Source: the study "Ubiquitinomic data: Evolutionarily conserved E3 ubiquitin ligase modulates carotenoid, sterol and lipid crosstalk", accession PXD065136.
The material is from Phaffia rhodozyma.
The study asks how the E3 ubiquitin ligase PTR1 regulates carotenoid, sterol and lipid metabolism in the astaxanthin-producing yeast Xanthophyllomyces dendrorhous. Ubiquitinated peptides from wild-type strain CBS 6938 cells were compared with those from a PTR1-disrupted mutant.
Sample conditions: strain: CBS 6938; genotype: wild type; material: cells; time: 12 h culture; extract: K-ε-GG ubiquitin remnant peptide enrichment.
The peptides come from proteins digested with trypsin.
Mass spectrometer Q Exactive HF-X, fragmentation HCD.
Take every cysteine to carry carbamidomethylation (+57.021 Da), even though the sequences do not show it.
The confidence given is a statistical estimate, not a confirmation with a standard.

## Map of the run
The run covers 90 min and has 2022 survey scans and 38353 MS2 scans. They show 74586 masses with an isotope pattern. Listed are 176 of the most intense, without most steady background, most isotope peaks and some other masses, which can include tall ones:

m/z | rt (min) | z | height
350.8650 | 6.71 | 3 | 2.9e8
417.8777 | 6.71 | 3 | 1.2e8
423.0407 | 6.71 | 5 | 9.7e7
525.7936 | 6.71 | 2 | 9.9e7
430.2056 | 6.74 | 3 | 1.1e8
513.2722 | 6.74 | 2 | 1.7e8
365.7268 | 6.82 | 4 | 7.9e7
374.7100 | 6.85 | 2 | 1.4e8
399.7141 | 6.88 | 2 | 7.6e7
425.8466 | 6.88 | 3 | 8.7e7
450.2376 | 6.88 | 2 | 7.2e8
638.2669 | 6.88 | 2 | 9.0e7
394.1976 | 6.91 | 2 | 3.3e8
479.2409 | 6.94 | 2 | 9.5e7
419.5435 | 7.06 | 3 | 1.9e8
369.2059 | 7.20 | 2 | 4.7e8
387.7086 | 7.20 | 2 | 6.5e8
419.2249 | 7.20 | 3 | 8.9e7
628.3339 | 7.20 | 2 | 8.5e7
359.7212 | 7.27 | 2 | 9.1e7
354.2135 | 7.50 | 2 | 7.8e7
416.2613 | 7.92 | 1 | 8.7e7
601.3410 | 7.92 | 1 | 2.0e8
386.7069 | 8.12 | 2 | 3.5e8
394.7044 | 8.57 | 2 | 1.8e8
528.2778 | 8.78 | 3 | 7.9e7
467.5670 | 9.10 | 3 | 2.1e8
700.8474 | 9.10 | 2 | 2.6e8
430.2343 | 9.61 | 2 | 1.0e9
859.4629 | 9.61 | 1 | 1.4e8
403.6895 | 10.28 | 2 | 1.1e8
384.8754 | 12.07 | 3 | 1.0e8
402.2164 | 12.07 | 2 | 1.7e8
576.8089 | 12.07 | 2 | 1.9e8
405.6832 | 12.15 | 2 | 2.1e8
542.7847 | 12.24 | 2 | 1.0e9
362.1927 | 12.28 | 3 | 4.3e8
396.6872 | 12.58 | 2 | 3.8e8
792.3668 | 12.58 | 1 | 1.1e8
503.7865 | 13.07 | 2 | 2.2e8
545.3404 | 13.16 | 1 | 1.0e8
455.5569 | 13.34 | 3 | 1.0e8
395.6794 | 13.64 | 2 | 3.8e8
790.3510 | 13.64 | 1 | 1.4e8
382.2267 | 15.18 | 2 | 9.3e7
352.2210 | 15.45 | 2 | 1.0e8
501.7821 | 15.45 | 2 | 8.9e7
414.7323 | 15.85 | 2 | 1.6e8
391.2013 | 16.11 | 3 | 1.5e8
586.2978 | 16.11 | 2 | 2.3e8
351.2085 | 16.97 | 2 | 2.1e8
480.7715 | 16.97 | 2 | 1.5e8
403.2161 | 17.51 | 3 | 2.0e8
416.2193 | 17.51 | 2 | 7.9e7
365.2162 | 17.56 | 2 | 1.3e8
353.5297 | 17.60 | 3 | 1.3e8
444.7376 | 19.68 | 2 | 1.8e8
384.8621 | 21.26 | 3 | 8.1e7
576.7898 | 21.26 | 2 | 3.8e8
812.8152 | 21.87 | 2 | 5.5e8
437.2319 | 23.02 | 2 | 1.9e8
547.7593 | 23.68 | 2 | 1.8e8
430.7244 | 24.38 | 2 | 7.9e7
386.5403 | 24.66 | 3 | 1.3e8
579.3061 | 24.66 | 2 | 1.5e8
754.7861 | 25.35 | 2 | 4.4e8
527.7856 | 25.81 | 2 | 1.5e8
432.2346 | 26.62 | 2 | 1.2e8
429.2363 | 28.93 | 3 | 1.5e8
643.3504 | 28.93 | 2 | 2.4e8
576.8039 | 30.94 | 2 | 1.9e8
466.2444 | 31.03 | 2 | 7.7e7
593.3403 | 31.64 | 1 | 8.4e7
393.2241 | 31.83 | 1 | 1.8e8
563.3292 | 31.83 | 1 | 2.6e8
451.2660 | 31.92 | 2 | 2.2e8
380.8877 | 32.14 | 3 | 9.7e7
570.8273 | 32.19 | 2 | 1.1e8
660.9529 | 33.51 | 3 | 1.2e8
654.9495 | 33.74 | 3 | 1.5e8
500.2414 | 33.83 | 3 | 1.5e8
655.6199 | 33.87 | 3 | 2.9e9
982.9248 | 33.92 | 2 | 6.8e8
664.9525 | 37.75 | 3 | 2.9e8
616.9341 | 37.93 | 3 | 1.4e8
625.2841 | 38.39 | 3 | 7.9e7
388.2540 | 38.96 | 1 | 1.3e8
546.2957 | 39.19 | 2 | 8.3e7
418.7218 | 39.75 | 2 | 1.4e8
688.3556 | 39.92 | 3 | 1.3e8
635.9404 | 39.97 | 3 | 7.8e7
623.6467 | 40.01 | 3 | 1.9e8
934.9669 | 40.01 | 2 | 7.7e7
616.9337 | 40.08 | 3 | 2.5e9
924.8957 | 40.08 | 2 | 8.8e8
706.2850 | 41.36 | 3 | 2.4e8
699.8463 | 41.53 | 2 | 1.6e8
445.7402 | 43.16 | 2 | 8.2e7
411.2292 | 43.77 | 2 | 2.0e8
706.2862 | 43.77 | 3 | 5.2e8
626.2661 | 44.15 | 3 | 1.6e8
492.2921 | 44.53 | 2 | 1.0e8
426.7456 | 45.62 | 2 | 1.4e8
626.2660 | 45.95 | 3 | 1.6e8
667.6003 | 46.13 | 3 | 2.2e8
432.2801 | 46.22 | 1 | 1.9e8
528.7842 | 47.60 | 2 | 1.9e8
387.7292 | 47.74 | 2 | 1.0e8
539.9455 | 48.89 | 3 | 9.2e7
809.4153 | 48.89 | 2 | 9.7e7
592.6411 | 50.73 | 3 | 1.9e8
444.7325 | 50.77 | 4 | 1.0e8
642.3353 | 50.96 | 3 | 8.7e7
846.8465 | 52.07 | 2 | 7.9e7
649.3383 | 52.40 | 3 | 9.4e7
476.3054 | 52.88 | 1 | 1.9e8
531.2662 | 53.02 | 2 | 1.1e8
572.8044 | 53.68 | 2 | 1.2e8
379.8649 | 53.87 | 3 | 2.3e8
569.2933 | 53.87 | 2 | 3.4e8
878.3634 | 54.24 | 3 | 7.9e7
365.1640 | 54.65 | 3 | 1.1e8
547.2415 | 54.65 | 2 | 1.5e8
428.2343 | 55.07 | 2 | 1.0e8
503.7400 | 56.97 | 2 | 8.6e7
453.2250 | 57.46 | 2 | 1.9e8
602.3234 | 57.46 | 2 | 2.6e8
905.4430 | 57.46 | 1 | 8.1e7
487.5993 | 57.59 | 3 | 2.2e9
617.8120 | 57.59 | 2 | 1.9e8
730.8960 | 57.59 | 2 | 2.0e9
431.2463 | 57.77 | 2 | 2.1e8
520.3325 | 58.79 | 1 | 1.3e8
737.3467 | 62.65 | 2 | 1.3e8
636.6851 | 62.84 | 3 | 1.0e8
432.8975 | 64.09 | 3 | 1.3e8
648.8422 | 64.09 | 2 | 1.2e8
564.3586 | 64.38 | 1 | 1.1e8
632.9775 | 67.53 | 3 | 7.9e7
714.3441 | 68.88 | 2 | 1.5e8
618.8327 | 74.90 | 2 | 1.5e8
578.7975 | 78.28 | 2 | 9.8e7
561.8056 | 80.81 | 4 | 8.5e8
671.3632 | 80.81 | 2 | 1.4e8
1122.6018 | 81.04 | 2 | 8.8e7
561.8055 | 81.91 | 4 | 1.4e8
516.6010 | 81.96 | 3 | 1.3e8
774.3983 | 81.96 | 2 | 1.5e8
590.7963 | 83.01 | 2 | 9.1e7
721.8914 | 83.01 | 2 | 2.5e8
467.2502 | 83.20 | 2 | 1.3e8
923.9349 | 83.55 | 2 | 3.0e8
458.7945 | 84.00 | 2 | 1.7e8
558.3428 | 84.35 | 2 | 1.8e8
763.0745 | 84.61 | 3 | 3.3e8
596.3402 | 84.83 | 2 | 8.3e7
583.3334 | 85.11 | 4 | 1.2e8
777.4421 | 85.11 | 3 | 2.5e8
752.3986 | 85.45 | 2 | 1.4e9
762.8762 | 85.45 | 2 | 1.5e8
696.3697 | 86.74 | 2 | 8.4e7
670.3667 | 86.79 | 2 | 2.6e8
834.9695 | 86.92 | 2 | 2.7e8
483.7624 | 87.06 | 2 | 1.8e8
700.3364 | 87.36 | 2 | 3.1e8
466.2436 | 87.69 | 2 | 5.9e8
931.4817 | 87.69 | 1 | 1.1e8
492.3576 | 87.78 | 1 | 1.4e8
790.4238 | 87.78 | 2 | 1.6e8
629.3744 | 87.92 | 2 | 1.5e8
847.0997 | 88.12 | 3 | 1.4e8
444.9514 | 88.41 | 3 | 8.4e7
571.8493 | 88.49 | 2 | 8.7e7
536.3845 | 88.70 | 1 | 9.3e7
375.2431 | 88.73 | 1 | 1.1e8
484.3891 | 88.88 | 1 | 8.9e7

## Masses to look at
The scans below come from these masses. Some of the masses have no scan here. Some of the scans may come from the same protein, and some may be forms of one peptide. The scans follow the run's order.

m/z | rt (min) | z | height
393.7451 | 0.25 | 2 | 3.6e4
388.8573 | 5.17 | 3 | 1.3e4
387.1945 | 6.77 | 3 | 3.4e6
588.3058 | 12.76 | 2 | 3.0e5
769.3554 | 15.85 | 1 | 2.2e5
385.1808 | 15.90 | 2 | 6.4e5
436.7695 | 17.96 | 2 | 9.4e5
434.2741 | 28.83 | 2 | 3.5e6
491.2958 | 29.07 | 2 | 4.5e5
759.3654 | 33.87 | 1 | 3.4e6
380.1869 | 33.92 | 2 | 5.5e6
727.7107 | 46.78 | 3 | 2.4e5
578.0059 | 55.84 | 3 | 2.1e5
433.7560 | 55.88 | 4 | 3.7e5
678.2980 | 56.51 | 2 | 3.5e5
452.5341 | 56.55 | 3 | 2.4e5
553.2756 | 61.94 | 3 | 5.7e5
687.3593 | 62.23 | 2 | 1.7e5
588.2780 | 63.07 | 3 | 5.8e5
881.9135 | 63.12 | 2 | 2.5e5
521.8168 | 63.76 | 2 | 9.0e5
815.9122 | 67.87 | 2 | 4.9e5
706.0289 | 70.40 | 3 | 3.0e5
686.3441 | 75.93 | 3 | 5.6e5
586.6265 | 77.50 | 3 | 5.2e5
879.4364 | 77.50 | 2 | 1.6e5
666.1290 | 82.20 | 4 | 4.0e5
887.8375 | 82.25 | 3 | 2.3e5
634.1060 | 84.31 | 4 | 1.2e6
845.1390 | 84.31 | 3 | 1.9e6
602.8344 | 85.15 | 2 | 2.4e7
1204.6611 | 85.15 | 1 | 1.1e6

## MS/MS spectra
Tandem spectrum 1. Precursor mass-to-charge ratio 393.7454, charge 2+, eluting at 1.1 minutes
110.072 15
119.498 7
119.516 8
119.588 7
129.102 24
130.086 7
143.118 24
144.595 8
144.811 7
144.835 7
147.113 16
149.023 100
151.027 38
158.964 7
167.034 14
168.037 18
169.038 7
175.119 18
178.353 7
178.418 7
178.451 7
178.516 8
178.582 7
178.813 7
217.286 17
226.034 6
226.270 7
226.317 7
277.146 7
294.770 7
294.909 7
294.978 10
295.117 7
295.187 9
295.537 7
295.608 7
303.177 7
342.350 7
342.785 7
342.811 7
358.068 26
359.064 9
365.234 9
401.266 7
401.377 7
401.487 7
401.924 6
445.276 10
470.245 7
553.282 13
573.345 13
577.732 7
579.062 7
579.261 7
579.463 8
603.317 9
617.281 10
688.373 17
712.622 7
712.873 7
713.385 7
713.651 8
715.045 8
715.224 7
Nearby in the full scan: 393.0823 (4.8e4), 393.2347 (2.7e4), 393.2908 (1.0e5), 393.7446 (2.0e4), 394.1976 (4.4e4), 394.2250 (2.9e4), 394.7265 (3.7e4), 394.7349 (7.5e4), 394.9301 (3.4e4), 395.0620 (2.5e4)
Explained peaks: nothing assigned
Possible sequences: no confident match

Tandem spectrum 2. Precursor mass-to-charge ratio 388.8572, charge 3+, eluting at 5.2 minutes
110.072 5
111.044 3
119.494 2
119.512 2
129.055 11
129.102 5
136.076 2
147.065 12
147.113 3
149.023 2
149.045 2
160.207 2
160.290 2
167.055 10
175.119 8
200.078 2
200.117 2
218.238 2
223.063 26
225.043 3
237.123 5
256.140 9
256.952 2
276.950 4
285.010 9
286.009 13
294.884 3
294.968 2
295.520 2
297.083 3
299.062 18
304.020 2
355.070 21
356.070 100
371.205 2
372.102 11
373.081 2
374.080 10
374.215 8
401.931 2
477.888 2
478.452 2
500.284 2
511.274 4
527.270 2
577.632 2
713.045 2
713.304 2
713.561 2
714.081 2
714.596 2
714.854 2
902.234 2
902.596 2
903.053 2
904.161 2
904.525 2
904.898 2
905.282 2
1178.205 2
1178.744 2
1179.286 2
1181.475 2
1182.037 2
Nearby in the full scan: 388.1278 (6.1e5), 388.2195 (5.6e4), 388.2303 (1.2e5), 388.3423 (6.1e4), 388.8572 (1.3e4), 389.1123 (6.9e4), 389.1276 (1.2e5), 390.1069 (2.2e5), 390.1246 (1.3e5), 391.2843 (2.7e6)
Explained peaks: nothing assigned
Possible sequences: unknown

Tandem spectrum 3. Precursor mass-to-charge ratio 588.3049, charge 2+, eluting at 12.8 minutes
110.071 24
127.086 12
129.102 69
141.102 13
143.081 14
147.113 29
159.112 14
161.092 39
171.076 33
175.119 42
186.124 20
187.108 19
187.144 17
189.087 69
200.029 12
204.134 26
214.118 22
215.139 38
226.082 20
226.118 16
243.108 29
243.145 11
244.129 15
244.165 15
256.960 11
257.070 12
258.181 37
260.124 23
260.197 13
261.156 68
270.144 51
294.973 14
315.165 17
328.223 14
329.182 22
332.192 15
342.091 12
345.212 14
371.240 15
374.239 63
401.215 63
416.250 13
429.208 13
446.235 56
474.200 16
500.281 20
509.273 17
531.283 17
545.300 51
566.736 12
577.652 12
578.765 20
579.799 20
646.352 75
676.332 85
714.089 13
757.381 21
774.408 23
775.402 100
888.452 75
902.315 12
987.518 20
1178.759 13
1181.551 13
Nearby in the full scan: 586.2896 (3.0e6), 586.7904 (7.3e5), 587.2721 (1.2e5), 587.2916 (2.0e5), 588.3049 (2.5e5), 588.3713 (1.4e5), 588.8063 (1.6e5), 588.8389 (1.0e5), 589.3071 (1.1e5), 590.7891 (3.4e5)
Explained peaks: 129.102 [y1-H2O]; 147.113 [y1]; 161.092 [a2]; 171.076 [b2-H2O]; 186.124 [y2-H2O]; 187.108 [y2-NH3]; 189.087 [b2]; 204.134 [y2]; 270.144 [b3-H2O]; 315.165 [y3-NH3]; 329.182 [internal-QTV]; 332.192 [y3]; 429.208 [y4-NH3]; 446.235 [y4]; 545.300 [y5]; 646.352 [y6]; 757.381 [y7-NH3]; 774.408 [y7]; 888.452 [y8]; 987.518 [y9]
Possible sequences:
1) TSVNQTVNQGK (confidence 0.99)
From: GPI transamidase complex, GPI17/PIG-S component, involved in glycosylphosphatidylinositol anchor biosynthesis (A0A0F7SLA3, Phaffia rhodozyma)

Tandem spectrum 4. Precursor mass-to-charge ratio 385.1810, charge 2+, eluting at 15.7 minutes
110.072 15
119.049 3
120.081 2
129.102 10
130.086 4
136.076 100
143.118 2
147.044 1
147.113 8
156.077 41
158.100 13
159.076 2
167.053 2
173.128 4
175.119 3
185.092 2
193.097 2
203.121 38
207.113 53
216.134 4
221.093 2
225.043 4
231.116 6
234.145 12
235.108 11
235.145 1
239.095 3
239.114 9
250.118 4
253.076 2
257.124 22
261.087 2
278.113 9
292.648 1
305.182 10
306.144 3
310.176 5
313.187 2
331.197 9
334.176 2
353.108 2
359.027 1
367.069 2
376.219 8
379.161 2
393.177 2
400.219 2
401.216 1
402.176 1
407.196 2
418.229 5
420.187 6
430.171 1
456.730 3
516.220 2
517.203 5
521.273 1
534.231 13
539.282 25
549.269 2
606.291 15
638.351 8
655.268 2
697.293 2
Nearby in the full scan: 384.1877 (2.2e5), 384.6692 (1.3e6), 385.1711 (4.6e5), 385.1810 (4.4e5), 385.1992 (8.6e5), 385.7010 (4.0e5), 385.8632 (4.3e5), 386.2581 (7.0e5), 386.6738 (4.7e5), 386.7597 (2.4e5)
Explained peaks: 129.102 [y1-H2O]; 130.086 [y1-NH3]; 136.076 [imm(Y)]; 147.113 [y1]; 193.097 [a2]; 216.134 [y2-H2O]; 221.093 [b2]; 234.145 [y2]; 313.187 [y3-H2O]; 331.197 [y3]; 400.219 [y4-H2O]; 418.229 [y4]; 549.269 [y5]; 606.291 [y6]
Possible sequences:
1) YGMSPSK (confidence 0.99)
From: Aaa atpase (A0A0F7SSW6, Phaffia rhodozyma)

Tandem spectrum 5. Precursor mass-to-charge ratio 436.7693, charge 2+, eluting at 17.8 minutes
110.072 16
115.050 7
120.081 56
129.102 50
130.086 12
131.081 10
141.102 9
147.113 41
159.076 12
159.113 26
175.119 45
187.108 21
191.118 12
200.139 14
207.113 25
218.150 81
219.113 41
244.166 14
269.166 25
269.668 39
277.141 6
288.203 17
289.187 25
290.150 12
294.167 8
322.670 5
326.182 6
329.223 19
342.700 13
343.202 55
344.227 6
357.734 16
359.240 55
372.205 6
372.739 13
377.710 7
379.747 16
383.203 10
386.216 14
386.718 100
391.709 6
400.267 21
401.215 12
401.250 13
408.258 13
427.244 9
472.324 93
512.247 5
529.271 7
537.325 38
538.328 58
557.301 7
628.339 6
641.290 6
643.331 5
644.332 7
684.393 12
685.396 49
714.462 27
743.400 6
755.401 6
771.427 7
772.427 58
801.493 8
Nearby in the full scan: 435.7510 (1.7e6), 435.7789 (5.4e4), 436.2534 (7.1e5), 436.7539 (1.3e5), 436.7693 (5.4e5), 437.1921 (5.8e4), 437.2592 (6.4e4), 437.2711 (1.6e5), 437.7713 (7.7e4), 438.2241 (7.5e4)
Explained peaks: 131.081 [a2]; 159.076 [b2]; 175.119 [y1]; 288.203 [y2]; 357.734 [y5^2]; 359.240 [y3]; 383.203 [b3-H2O]; 401.215 [b3]; 401.250 [y6^2]; 472.324 [y4]; 714.462 [y5]; 801.493 [y6]
Possible sequences:
1) ASK(gg)LAIR (confidence 0.90)
2) ASK(gg)IALR (confidence 0.10)
Leucine and isoleucine cannot be told apart here.
From: Aaa atpase (A0A0F7SSW6, Phaffia rhodozyma)

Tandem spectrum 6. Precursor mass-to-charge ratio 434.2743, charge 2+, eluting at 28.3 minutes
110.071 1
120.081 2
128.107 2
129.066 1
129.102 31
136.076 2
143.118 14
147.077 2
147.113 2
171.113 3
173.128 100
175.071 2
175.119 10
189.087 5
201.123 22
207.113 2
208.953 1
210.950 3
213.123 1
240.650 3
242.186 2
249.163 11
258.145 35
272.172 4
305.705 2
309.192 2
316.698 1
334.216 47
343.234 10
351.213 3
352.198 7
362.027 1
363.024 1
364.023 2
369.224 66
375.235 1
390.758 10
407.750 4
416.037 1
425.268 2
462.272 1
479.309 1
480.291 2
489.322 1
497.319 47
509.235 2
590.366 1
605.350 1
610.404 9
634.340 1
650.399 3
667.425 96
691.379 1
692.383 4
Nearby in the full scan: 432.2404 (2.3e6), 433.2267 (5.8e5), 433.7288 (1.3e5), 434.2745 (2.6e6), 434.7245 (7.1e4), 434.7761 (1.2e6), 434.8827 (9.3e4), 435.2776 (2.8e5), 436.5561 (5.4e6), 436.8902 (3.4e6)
Explained peaks: 143.118 [internal-IG-CO]; 171.113 [internal-IG]; 173.128 [a2]; 175.119 [y1]; 201.123 [b2]; 240.650 [y4-NH3^2]; 242.186 [internal-IK]; 249.163 [y4^2]; 258.145 [b3]; 272.172 [y2]; 305.705 [y5^2]; 334.216 [y6^2]; 351.213 [y3-H2O]; 352.198 [y3-NH3]; 369.224 [y3]; 390.758 [y7^2]; 425.268 [p-H2O^2]; 479.309 [y4-H2O]; 480.291 [y4-NH3]; 497.319 [y4]; 610.404 [y5]; 650.399 [y6-NH3]; 667.425 [y6]
Possible sequences:
1) SIGIKPPR (confidence 0.99)
From: Aaa atpase (A0A0F7SSW6, Phaffia rhodozyma)

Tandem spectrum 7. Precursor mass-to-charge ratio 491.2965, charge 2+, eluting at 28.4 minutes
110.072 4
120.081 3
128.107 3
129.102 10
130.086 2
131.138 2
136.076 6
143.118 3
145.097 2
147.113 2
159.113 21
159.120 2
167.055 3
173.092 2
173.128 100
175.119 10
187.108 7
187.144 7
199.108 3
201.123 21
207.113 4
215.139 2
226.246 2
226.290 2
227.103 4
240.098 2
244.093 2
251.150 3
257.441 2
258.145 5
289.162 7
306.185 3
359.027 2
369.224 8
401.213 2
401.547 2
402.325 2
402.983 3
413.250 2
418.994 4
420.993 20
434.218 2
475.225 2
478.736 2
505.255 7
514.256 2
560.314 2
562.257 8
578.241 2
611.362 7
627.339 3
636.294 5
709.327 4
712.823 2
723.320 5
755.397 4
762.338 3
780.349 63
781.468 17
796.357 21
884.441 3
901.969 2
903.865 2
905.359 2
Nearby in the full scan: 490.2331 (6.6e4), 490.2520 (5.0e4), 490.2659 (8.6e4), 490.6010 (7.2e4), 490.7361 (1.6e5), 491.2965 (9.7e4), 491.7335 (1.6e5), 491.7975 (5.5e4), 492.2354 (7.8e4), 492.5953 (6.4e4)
Relative to scan 6, this peptide measures about 114.04 Da heavier. Shared peaks include that scan's b2, b3, y1 and y3. Moved by the same mass, divided by the ion's charge: that scan's y4 to 611.362, y4^2 to 306.185, y6 to 781.468.
Explained peaks: 173.128 [a2]; 175.119 [y1]; 201.123 [b2]; 258.145 [b3]; 306.185 [y4^2]; 369.224 [y3]; 413.250 [internal-GIK(gg)]; 611.362 [y4]; 781.468 [y6]
Possible sequences:
1) SIGIK(gg)PPR (confidence 0.95)
From: Aaa atpase (A0A0F7SSW6, Phaffia rhodozyma)

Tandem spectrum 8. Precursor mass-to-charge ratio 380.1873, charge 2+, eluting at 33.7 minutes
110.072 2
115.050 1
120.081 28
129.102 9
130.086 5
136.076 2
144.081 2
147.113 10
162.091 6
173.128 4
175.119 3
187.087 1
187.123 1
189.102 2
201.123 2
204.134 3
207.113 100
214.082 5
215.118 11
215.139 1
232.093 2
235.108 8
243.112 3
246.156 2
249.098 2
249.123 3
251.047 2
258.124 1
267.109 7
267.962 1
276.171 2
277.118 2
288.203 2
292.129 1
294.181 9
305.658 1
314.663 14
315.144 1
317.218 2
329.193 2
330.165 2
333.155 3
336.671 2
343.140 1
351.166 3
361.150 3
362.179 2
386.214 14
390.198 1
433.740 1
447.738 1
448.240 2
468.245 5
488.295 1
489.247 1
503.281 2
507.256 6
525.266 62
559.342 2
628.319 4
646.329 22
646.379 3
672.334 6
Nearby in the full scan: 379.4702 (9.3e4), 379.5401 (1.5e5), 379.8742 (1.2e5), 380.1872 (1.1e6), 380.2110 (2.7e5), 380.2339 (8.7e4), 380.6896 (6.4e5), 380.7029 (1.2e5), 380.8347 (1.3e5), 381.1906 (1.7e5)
Explained peaks: 120.081 [imm(F)]; 129.102 [y1-H2O]; 130.086 [y1-NH3]; 147.113 [y1]; 207.113 [a2]; 214.082 [internal-GSS-H2O]; 232.093 [internal-GSS]; 235.108 [b2]; 276.171 [y2-H2O]; 292.129 [b3]; 294.181 [y2]; 336.671 [y6^2]; 361.150 [b4-H2O]; 468.245 [y4]; 507.256 [y5-H2O]; 525.266 [y5]; 672.334 [y6]
Possible sequences:
1) SFGSSFK (confidence 0.95)
From: Aaa atpase (A0A0F7SSW6, Phaffia rhodozyma)

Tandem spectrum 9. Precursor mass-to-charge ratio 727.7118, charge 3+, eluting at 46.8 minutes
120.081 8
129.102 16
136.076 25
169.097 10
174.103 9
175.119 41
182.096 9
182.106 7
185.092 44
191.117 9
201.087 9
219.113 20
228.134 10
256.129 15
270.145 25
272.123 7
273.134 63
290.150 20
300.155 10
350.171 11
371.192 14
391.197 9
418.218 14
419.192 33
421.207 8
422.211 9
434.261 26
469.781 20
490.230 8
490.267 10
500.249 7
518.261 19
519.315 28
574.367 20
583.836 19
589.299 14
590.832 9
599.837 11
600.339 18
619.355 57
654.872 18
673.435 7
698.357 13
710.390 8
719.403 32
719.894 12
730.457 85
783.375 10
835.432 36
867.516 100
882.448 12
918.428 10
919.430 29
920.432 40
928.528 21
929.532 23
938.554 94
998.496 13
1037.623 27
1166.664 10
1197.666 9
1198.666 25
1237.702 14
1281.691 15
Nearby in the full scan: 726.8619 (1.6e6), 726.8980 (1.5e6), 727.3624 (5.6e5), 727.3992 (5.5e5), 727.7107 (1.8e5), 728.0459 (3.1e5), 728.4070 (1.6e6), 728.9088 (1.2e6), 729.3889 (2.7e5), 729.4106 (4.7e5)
Explained peaks: 129.102 [y1-H2O]; 136.076 [imm(Y)]; 418.218 [y7^2]; 783.375 [y13-H2O^2]; 835.432 [y7]; 998.496 [y8]
Possible sequences:
1) VKQELQETVQYPVEHPEK (confidence 0.60)
2) other (confidence 0.40)
From: Aaa atpase (A0A0F7SSW6, Phaffia rhodozyma), if the peptide is right

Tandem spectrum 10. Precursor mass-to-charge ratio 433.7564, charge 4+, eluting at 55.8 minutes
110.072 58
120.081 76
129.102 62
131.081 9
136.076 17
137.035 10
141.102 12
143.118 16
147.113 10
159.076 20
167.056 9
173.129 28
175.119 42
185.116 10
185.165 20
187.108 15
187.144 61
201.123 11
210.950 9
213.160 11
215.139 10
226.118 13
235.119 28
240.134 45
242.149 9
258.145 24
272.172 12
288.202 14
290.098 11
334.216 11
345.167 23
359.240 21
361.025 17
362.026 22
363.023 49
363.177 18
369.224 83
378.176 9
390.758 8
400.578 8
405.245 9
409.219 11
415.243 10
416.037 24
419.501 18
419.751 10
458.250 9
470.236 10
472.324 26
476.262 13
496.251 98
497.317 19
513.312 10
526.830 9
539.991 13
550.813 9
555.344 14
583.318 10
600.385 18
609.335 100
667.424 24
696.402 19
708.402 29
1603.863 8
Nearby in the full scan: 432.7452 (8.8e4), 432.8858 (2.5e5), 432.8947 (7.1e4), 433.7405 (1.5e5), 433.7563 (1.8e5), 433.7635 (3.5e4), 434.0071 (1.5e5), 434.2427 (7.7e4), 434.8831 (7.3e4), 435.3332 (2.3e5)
Relative to scan 6, this peptide measures about 864.46 Da heavier. Shared peaks include scan 6's y1, y2, y3, y4, y6, y6^2 and y7^2.
Explained peaks: 110.072 [imm(H)]; 120.081 [imm(F)]; 175.119 [y1]; 185.116 [y3^2]; 235.119 [b2]; 272.172 [y2]; 334.216 [y6^2]; 345.167 [b3-H2O]; 363.177 [b3]; 369.224 [y3]; 390.758 [y7^2]; 458.250 [b4-H2O]; 476.262 [b4]; 497.317 [y4]; 555.344 [y9^2]; 667.424 [y6]
Possible sequences:
1) HPQLFK(gg)SIGIKPPR (confidence 0.99)
From: Aaa atpase (A0A0F7SSW6, Phaffia rhodozyma)
Likely also present: ASVLSSFR (2+), giving 159.076 [b2]; 258.145 [b3]; 409.219 [y3]; 496.251 [y4]; 609.335 [y5]; 708.402 [y6]

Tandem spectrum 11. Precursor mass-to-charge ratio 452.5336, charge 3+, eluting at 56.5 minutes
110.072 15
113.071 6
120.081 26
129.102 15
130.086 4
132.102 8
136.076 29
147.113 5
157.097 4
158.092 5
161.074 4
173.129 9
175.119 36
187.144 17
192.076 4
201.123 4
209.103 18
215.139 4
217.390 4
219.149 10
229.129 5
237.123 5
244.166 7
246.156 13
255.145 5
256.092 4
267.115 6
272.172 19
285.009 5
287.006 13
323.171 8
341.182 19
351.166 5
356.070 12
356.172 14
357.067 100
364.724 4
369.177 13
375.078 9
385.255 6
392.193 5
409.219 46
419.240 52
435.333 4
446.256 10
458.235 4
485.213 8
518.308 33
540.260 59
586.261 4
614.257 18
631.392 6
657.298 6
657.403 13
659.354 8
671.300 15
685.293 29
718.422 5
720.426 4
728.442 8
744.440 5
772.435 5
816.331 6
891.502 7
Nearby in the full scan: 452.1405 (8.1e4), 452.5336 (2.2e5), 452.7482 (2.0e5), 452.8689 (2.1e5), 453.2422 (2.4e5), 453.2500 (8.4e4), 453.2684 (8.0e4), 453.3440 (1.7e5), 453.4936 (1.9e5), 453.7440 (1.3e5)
Explained peaks: 110.072 [imm(H)]; 120.081 [imm(F)]; 136.076 [imm(Y)]; 158.092 [y1-NH3]; 175.119 [y1]; 209.103 [b2]; 229.129 [y2-NH3]; 246.156 [y2]; 356.172 [b3]; 392.193 [y3-NH3]; 409.219 [y3]; 485.213 [b4]; 540.260 [y4]; 586.261 [a5]; 614.257 [b5]; 657.298 [a6]; 671.300 [y5]; 685.293 [b6]; 816.331 [b7]
Possible sequences:
1) AHFEEAMMYAR (confidence 0.99)
From: Aaa atpase (A0A0F7SSW6, Phaffia rhodozyma)

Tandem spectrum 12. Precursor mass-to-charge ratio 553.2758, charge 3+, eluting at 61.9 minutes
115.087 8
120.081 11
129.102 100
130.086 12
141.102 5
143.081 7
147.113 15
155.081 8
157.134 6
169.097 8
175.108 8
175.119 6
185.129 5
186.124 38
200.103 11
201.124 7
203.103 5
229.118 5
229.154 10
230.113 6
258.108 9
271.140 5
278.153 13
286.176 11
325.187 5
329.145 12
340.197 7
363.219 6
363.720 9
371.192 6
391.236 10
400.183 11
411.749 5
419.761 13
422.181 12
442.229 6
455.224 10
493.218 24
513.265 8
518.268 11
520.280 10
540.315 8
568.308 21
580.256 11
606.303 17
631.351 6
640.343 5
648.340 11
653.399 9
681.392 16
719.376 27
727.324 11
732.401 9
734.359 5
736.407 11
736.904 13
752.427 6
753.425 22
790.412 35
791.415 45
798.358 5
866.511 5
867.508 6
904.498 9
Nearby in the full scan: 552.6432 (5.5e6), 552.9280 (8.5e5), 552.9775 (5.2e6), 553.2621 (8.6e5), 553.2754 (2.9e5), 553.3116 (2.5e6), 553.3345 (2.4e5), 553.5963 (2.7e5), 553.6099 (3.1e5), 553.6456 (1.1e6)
Explained peaks: 120.081 [imm(F)]; 175.119 [y1]; 518.268 [y4]; 580.256 [b4]; 631.351 [y5]; 727.324 [b5]; 732.401 [y6]; 798.358 [b6]
Possible sequences:
1) RYEMFAQTLQQSR (confidence 0.90)
From: Aaa atpase (A0A0F7SSW6, Phaffia rhodozyma)

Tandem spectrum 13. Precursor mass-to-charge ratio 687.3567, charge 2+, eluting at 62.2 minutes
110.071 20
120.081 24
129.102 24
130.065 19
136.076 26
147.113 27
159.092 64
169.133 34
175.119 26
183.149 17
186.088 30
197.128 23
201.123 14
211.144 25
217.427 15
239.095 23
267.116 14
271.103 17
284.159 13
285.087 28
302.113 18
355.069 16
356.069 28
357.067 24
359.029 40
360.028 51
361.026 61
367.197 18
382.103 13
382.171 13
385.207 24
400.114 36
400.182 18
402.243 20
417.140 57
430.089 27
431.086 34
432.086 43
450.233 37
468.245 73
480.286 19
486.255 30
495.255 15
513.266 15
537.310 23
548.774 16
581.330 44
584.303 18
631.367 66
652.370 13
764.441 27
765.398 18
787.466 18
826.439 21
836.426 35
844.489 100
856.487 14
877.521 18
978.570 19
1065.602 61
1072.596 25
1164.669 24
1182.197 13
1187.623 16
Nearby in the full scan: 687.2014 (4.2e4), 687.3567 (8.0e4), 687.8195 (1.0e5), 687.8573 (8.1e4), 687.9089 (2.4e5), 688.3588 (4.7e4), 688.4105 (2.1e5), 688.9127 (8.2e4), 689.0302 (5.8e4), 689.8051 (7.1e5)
Explained peaks: 129.102 [y1-H2O]; 147.113 [y1]; 159.092 [imm(W)]; 302.113 [b2]; 417.140 [b3]; 787.466 [y6]; 844.489 [y7]; 1072.596 [y9]; 1187.623 [y10]
Possible sequences:
1) WDDIGGLEK(gg)VK (confidence 0.95)
From: Aaa atpase (A0A0F7SSW6, Phaffia rhodozyma)
Likely also present: IPVSTINIGPVHK (2+), giving 211.144 [b2]; 537.310 [y5]; 764.441 [y7]; 877.521 [y8]; 978.570 [y9]; 1065.602 [y10]; 1164.669 [y11]

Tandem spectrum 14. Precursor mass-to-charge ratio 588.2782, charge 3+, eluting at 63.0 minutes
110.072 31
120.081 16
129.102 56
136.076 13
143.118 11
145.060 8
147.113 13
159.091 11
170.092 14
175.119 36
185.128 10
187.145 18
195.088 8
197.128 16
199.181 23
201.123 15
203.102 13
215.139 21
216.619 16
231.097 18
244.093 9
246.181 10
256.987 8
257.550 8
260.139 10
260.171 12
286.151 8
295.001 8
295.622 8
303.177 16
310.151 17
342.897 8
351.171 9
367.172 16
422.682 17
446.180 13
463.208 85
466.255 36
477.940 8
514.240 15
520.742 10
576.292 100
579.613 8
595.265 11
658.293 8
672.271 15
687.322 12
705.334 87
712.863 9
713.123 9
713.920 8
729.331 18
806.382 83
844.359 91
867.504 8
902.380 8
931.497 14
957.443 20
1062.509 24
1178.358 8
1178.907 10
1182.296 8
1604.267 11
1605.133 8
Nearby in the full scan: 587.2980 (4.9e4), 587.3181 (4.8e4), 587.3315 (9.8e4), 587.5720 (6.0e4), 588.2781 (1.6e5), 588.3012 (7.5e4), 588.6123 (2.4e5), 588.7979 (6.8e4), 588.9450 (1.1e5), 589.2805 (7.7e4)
Explained peaks: 110.072 [imm(H)]; 120.081 [imm(F)]; 145.060 [internal-SG]; 175.119 [y1]; 187.145 [internal-LT-CO]; 195.088 [internal-HG]; 197.128 [internal-LT-H2O]; 203.102 [internal-TE-CO]; 215.139 [internal-LT]; 231.097 [internal-TE]; 244.093 [internal-GAD]; 286.151 [y2-NH3]; 303.177 [y2]; 310.151 [b3]; 367.172 [b4]; 422.682 [b9^2]; 446.180 [y3-NH3]; 463.208 [y3]; 514.240 [b5]; 520.742 [b11-H2O^2]; 576.292 [y4]; 658.293 [b7]; 687.322 [y5-H2O]; 705.334 [y5]; 729.331 [b8]; 806.382 [y6]; 844.359 [b9]; 957.443 [b10]
Possible sequences:
1) ATHGFSGADLTEICQR (confidence 0.99)
From: Aaa atpase (A0A0F7SSW6, Phaffia rhodozyma)

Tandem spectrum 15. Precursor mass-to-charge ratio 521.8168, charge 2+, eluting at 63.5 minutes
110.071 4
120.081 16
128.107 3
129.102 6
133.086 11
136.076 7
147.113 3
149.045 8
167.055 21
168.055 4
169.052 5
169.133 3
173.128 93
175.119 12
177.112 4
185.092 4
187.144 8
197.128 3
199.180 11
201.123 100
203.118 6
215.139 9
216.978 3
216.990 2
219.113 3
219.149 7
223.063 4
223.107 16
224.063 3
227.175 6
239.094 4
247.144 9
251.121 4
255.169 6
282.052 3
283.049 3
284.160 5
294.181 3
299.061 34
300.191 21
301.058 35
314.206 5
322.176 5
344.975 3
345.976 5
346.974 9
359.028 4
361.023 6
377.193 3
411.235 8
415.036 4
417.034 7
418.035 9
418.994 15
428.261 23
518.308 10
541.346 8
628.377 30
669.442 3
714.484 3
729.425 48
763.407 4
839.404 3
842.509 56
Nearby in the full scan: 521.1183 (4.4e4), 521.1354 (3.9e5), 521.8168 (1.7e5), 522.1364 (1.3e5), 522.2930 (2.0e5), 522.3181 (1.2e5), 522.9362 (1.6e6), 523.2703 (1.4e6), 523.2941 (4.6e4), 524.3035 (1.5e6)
Explained peaks: 173.128 [a2]; 175.119 [y1]; 187.144 [internal-IT-CO]; 197.128 [internal-IT-H2O]; 201.123 [b2]; 215.139 [internal-IT]; 314.206 [b3]; 411.235 [y4-NH3]; 428.261 [y4]; 541.346 [y5]; 628.377 [y6]; 729.425 [y7]; 842.509 [y8]
Possible sequences:
1) TVITSLPGVR (confidence 0.99)
From: cysteine synthase (A0A0F7SI82, Phaffia rhodozyma)

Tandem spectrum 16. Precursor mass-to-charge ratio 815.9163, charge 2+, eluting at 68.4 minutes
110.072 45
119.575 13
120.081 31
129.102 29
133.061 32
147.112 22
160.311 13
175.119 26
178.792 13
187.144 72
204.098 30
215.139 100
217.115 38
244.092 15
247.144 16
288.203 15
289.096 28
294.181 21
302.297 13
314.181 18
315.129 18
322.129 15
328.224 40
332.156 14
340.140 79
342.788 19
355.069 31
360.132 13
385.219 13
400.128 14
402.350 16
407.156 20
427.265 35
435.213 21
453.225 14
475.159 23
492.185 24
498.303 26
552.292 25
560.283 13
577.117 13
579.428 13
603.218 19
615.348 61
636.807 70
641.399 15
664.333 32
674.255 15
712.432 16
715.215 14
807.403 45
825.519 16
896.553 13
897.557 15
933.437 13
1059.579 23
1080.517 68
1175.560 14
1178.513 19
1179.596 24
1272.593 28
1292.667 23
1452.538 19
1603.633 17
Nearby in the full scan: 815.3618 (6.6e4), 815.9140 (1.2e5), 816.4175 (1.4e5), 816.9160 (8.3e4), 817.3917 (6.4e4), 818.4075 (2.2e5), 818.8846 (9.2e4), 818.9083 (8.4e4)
Explained peaks: 133.061 [y1]; 187.144 [a2]; 204.098 [y2]; 215.139 [b2]; 315.129 [y3-NH3]; 328.224 [b3]; 332.156 [y3]; 360.132 [internal-CQA]; 385.219 [internal-AK(gg)A]; 427.265 [internal-LAK(gg)]; 475.159 [y4-NH3]; 492.185 [y4]; 498.303 [internal-LAK(gg)A]; 603.218 [y5-H2O]; 641.399 [b5]; 712.432 [b6]; 807.403 [p-NH3^2]; 825.519 [b7]; 896.553 [b8]; 897.557 [b8 iso1]
Possible sequences:
1) TLLAK(gg)AIANECQAN (confidence 0.99)
From: Aaa atpase (A0A0F7SSW6, Phaffia rhodozyma)

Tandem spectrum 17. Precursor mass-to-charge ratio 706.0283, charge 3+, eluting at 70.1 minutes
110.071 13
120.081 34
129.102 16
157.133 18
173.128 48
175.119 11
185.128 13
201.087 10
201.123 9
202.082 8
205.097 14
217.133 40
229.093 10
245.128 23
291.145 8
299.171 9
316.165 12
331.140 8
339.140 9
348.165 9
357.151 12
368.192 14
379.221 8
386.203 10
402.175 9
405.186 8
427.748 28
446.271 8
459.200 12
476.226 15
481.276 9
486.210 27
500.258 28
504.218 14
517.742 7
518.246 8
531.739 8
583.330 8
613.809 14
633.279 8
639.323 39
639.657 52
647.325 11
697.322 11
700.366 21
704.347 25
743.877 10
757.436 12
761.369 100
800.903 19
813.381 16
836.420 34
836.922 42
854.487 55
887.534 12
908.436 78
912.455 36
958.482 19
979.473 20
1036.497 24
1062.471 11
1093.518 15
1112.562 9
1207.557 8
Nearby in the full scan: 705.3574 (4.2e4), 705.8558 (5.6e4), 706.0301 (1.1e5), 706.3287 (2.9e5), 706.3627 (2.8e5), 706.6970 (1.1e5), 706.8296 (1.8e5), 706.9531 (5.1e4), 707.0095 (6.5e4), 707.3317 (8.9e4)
Explained peaks: 110.071 [imm(H)]; 120.081 [imm(F)]; 173.128 [a2]; 175.119 [y1]; 201.123 [b2]; 316.165 [internal-PFA]; 379.221 [y6^2]; 427.748 [y7^2]; 639.323 [y17^3]; 639.657 [y17^3 iso1]; 700.366 [y12^2]; 743.877 [y13^2]; 757.436 [y6]; 800.903 [y14^2]; 836.420 [y15^2]; 836.922 [y15^2 iso1]; 854.487 [y7]; 958.482 [y17^2]
Possible sequences:
1) SLPFANSPSHSHPPPFLQR (confidence 0.90)
From: Uncharacterized conserved protein (A0A0F7SRU9, Phaffia rhodozyma)

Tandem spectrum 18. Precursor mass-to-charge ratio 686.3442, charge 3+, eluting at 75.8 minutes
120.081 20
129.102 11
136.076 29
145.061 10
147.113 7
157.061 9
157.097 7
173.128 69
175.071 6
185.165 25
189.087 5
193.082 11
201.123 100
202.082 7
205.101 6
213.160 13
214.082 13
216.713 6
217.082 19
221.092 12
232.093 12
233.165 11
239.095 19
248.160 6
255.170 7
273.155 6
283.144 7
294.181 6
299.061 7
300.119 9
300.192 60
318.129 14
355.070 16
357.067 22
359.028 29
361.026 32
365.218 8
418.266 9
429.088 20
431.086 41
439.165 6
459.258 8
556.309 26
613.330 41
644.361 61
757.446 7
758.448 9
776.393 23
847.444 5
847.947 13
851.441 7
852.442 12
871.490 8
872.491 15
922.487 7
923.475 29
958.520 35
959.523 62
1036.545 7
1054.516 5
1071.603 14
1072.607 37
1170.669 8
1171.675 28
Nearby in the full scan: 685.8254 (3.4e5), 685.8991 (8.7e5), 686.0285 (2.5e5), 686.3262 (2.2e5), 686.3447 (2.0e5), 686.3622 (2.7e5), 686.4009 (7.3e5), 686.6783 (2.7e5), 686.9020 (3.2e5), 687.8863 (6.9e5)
Explained peaks: 120.081 [imm(F)]; 129.102 [y1-H2O]; 136.076 [imm(Y)]; 147.113 [y1]; 221.092 [b2]; 439.165 [b4]; 459.258 [y5]; 556.309 [y6]; 613.330 [y7]; 776.393 [y8]; 1036.545 [y10]
Possible sequences:
1) YGMSPSK(gg)GVLFYGPPGTGK (confidence 0.99)
From: Aaa atpase (A0A0F7SSW6, Phaffia rhodozyma)
Likely also present: TVVISNIPEGLTK (2+), giving 201.123 [b2]; 248.160 [y2]; 300.192 [b3]; 418.266 [y4]; 644.361 [y6]; 757.446 [y7]; 871.490 [y8]; 958.520 [y9]; 1071.603 [y10]; 1170.669 [y11]

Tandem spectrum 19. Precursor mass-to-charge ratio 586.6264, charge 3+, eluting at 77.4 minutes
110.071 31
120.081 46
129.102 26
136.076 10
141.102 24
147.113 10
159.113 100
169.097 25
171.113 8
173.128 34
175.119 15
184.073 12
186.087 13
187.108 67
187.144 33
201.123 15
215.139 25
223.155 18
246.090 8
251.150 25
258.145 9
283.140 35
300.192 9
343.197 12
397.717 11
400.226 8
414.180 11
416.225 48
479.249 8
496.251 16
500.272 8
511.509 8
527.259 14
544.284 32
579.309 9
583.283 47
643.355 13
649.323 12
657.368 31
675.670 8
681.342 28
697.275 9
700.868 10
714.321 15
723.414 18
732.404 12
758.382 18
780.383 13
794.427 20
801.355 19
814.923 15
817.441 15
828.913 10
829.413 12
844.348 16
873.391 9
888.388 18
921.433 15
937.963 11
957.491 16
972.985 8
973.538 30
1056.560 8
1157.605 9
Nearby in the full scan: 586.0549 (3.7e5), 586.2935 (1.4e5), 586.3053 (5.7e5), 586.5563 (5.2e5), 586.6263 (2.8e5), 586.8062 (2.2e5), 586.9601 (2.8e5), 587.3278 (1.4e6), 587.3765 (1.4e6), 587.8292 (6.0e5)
Explained peaks: 120.081 [imm(F)]; 171.113 [a2]; 175.119 [y1]; 283.140 [y5-H2O^2]; 496.251 [y4]; 583.283 [y5]; 714.321 [y6]; 723.414 [b7]; 780.383 [y14^2]; 801.355 [y7]; 828.913 [y15^2]; 829.413 [y15^2 iso1]; 888.388 [y8]
Possible sequences:
1) TPTRPGLFSSMSSFSR (confidence 0.99)
From: Uncharacterized conserved protein (A0A0F7SRU9, Phaffia rhodozyma)

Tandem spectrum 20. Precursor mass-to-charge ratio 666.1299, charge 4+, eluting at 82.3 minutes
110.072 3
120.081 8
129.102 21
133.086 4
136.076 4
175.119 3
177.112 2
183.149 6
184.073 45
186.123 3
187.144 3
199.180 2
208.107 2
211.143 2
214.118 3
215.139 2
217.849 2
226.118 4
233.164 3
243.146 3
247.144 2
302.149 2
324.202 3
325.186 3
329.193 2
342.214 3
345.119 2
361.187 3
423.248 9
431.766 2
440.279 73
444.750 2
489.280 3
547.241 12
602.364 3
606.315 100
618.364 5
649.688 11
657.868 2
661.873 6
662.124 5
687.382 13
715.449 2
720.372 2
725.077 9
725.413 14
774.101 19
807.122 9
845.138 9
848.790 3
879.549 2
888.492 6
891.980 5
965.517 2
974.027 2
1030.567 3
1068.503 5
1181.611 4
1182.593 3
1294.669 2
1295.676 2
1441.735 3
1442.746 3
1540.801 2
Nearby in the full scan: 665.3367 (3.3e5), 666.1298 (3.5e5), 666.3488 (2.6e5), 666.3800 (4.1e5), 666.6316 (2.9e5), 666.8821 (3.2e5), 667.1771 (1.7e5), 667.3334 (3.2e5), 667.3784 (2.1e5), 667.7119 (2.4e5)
Explained peaks: 120.081 [imm(F)]; 175.119 [y1]; 186.123 [internal-NV-CO]; 214.118 [internal-NV]; 226.118 [b2-NH3]; 243.146 [b2]; 247.144 [internal-VF]; 324.202 [b3-H2O]; 325.186 [b3-NH3]; 329.193 [y3]; 342.214 [b3]; 361.187 [internal-NVF]; 431.766 [y8-NH3^2]; 440.279 [y8^2]; 489.280 [b4]; 602.364 [b5]; 618.364 [y11^2]; 649.688 [y18^3]; 661.873 [p-NH3^4]; 662.124 [p-NH3^4 iso1]; 687.382 [y19^3]; 715.449 [b6]; 725.077 [y20^3]; 725.413 [y20^3 iso1]; 774.101 [y21^3]; 807.122 [y22^3]; 845.138 [y23^3]; 879.549 [y8]; 891.980 [b16^2]; 965.517 [y18-NH3^2]; 974.027 [y18^2]; 1030.567 [y19^2]
Possible sequences:
1) KNVFIIGATNRPDQLDPALLRPGR (confidence 0.90)
From: Aaa atpase (A0A0F7SSW6, Phaffia rhodozyma)

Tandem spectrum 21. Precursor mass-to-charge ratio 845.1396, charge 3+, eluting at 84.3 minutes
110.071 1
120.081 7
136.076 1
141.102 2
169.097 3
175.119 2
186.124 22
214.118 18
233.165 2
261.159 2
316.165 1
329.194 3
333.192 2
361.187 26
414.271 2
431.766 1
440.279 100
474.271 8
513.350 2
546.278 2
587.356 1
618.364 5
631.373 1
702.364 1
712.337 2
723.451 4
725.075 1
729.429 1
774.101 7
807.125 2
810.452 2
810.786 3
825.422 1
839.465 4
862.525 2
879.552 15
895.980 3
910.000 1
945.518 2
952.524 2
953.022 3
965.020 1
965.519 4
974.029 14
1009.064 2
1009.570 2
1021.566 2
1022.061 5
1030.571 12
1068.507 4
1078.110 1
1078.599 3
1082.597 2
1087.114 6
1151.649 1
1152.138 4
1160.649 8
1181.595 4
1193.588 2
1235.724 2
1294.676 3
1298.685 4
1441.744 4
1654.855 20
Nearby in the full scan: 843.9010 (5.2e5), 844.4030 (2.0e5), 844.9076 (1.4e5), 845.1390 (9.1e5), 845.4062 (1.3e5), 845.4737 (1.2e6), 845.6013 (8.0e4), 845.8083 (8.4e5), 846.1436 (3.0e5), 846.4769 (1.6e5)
Relative to scan 20, this peptide measures about 128.09 Da lighter. The peaks in common include scan 20's y8, y8^2, y11^2, y18^2, y19^2, y20^3, y21^3 and y22^3. Shifted by that mass: scan 20's b3 to 214.118 (b2 here), b4 to 361.187 (b3 here), b5 to 474.271 (b4 here), b6 to 587.356 (b5 here).
Explained peaks: 120.081 [imm(F)]; 141.102 [internal-PA-CO]; 169.097 [internal-PA]; 175.119 [y1]; 186.124 [a2]; 214.118 [b2]; 233.165 [internal-FI-CO]; 261.159 [internal-FI]; 329.194 [y3]; 333.192 [a3]; 361.187 [b3]; 431.766 [y8-NH3^2]; 440.279 [y8^2]; 474.271 [b4]; 587.356 [b5]; 618.364 [y11^2]; 725.075 [y20^3]; 774.101 [y21^3]; 807.125 [y22^3]; 839.465 [p-NH3^3]; 862.525 [y8-NH3]; 879.552 [y8]; 910.000 [y16^2]; 945.518 [y17^2]; 965.020 [y18-H2O^2]; 965.519 [y18-NH3^2]; 974.029 [y18^2]; 1021.566 [y19-H2O^2]; 1022.061 [y19-NH3^2]; 1030.571 [y19^2]; 1078.110 [y20-H2O^2]; 1078.599 [y20-NH3^2]; 1087.114 [y20^2]; 1152.138 [y21-NH3^2]; 1160.649 [y21^2]; 1235.724 [y11]; 1298.685 [b12]; 1654.855 [b15]
Possible sequences:
1) NVFIIGATNRPDQLDPALLRPGR (confidence 0.99)
From: Aaa atpase (A0A0F7SSW6, Phaffia rhodozyma)

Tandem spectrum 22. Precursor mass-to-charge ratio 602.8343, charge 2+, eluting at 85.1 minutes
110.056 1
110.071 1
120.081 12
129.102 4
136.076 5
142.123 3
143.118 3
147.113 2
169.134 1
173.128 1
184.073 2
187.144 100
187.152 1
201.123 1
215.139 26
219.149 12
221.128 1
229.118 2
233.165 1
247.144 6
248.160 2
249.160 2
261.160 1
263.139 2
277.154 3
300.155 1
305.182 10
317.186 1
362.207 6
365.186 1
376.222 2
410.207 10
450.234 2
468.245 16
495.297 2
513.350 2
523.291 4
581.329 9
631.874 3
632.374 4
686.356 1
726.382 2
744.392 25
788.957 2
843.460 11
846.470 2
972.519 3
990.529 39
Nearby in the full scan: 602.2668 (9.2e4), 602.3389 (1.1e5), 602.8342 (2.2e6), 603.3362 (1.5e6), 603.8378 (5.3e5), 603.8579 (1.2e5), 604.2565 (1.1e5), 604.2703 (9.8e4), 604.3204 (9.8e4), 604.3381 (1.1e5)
Explained peaks: 120.081 [imm(F)]; 129.102 [y1-H2O]; 136.076 [imm(Y)]; 147.113 [y1]; 187.144 [a2]; 215.139 [b2]; 219.149 [internal-FV-CO]; 233.165 [internal-IF-CO]; 247.144 [internal-FV]; 248.160 [y2]; 249.160 [internal-YL-CO]; 261.160 [internal-IF]; 263.139 [internal-VY]; 277.154 [internal-YL]; 305.182 [y3]; 362.207 [b3]; 376.222 [internal-VYL]; 410.207 [internal-FVY]; 450.234 [y4-H2O]; 468.245 [y4]; 523.291 [internal-IFVY]; 581.329 [y5]; 726.382 [y6-H2O]; 744.392 [y6]; 843.460 [y7]; 972.519 [y8-H2O]; 990.529 [y8]
Possible sequences:
1) TIFVYLYGTK (confidence 0.99)
From: gluconokinase (A0A0F7SIS9, Phaffia rhodozyma)

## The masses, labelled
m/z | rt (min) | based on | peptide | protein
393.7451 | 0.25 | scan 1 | no label | -
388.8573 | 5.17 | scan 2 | no label | -
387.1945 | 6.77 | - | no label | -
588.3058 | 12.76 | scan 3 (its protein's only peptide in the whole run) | TSVNQTVNQGK | GPI transamidase complex, GPI17/PIG-S component, involved in glycosylphosphatidylinositol anchor biosynthesis (A0A0F7SLA3) (rests on one peptide)
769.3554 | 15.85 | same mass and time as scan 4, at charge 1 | YGMSPSK | Aaa atpase (A0A0F7SSW6)
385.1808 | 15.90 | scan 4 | YGMSPSK | Aaa atpase (A0A0F7SSW6)
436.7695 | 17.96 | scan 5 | ASK(gg)LAIR | Aaa atpase (A0A0F7SSW6)
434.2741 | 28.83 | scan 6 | SIGIKPPR | Aaa atpase (A0A0F7SSW6)
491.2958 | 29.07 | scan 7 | SIGIK(gg)PPR | Aaa atpase (A0A0F7SSW6)
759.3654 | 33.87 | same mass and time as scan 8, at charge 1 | SFGSSFK | Aaa atpase (A0A0F7SSW6)
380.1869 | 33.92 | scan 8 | SFGSSFK | Aaa atpase (A0A0F7SSW6)
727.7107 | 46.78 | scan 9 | VKQELQETVQYPVEHPEK (uncertain) | Aaa atpase (A0A0F7SSW6), if the peptide is right
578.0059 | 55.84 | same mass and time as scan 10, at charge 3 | HPQLFK(gg)SIGIKPPR | Aaa atpase (A0A0F7SSW6)
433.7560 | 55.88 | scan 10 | HPQLFK(gg)SIGIKPPR | Aaa atpase (A0A0F7SSW6)
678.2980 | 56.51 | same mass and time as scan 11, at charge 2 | AHFEEAMMYAR | Aaa atpase (A0A0F7SSW6)
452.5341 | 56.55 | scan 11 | AHFEEAMMYAR | Aaa atpase (A0A0F7SSW6)
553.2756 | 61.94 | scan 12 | RYEMFAQTLQQSR | Aaa atpase (A0A0F7SSW6)
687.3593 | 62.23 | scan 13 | WDDIGGLEK(gg)VK | Aaa atpase (A0A0F7SSW6)
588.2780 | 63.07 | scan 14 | ATHGFSGADLTEICQR | Aaa atpase (A0A0F7SSW6)
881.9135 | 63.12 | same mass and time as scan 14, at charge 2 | ATHGFSGADLTEICQR | Aaa atpase (A0A0F7SSW6)
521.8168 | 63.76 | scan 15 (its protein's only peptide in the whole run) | TVITSLPGVR | cysteine synthase (A0A0F7SI82) (rests on one peptide)
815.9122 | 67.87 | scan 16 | TLLAK(gg)AIANECQAN | Aaa atpase (A0A0F7SSW6)
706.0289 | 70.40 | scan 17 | SLPFANSPSHSHPPPFLQR | Uncharacterized conserved protein (A0A0F7SRU9)
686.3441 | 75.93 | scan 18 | YGMSPSK(gg)GVLFYGPPGTGK | Aaa atpase (A0A0F7SSW6)
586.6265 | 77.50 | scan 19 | TPTRPGLFSSMSSFSR | Uncharacterized conserved protein (A0A0F7SRU9)
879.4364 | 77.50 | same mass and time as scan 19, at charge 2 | TPTRPGLFSSMSSFSR | Uncharacterized conserved protein (A0A0F7SRU9)
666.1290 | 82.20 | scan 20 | KNVFIIGATNRPDQLDPALLRPGR | Aaa atpase (A0A0F7SSW6)
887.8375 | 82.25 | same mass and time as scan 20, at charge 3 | KNVFIIGATNRPDQLDPALLRPGR | Aaa atpase (A0A0F7SSW6)
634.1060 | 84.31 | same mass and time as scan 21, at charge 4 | NVFIIGATNRPDQLDPALLRPGR | Aaa atpase (A0A0F7SSW6)
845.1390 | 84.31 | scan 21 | NVFIIGATNRPDQLDPALLRPGR | Aaa atpase (A0A0F7SSW6)
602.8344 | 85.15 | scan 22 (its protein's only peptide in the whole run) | TIFVYLYGTK | gluconokinase (A0A0F7SIS9) (rests on one peptide)
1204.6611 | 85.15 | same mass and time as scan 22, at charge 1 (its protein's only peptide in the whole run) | TIFVYLYGTK | gluconokinase (A0A0F7SIS9) (rests on one peptide)

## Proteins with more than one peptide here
- Scans 4, 5, 6, 7, 8, 10, 11, 12, 13, 14, 16, 18, 20 and 21: 13 peptides of Aaa atpase (A0A0F7SSW6, Phaffia rhodozyma). These scans cover residues 227-240, 477-487, 507-539, 617-640, 680-702, 748-758 and 768-787 of its 824 residues. Scan 9 may belong here too.
- Scans 17 and 19: 2 peptides of Uncharacterized conserved protein (A0A0F7SRU9, Phaffia rhodozyma). These scans cover residues 341-356 and 396-414 of its 748 residues.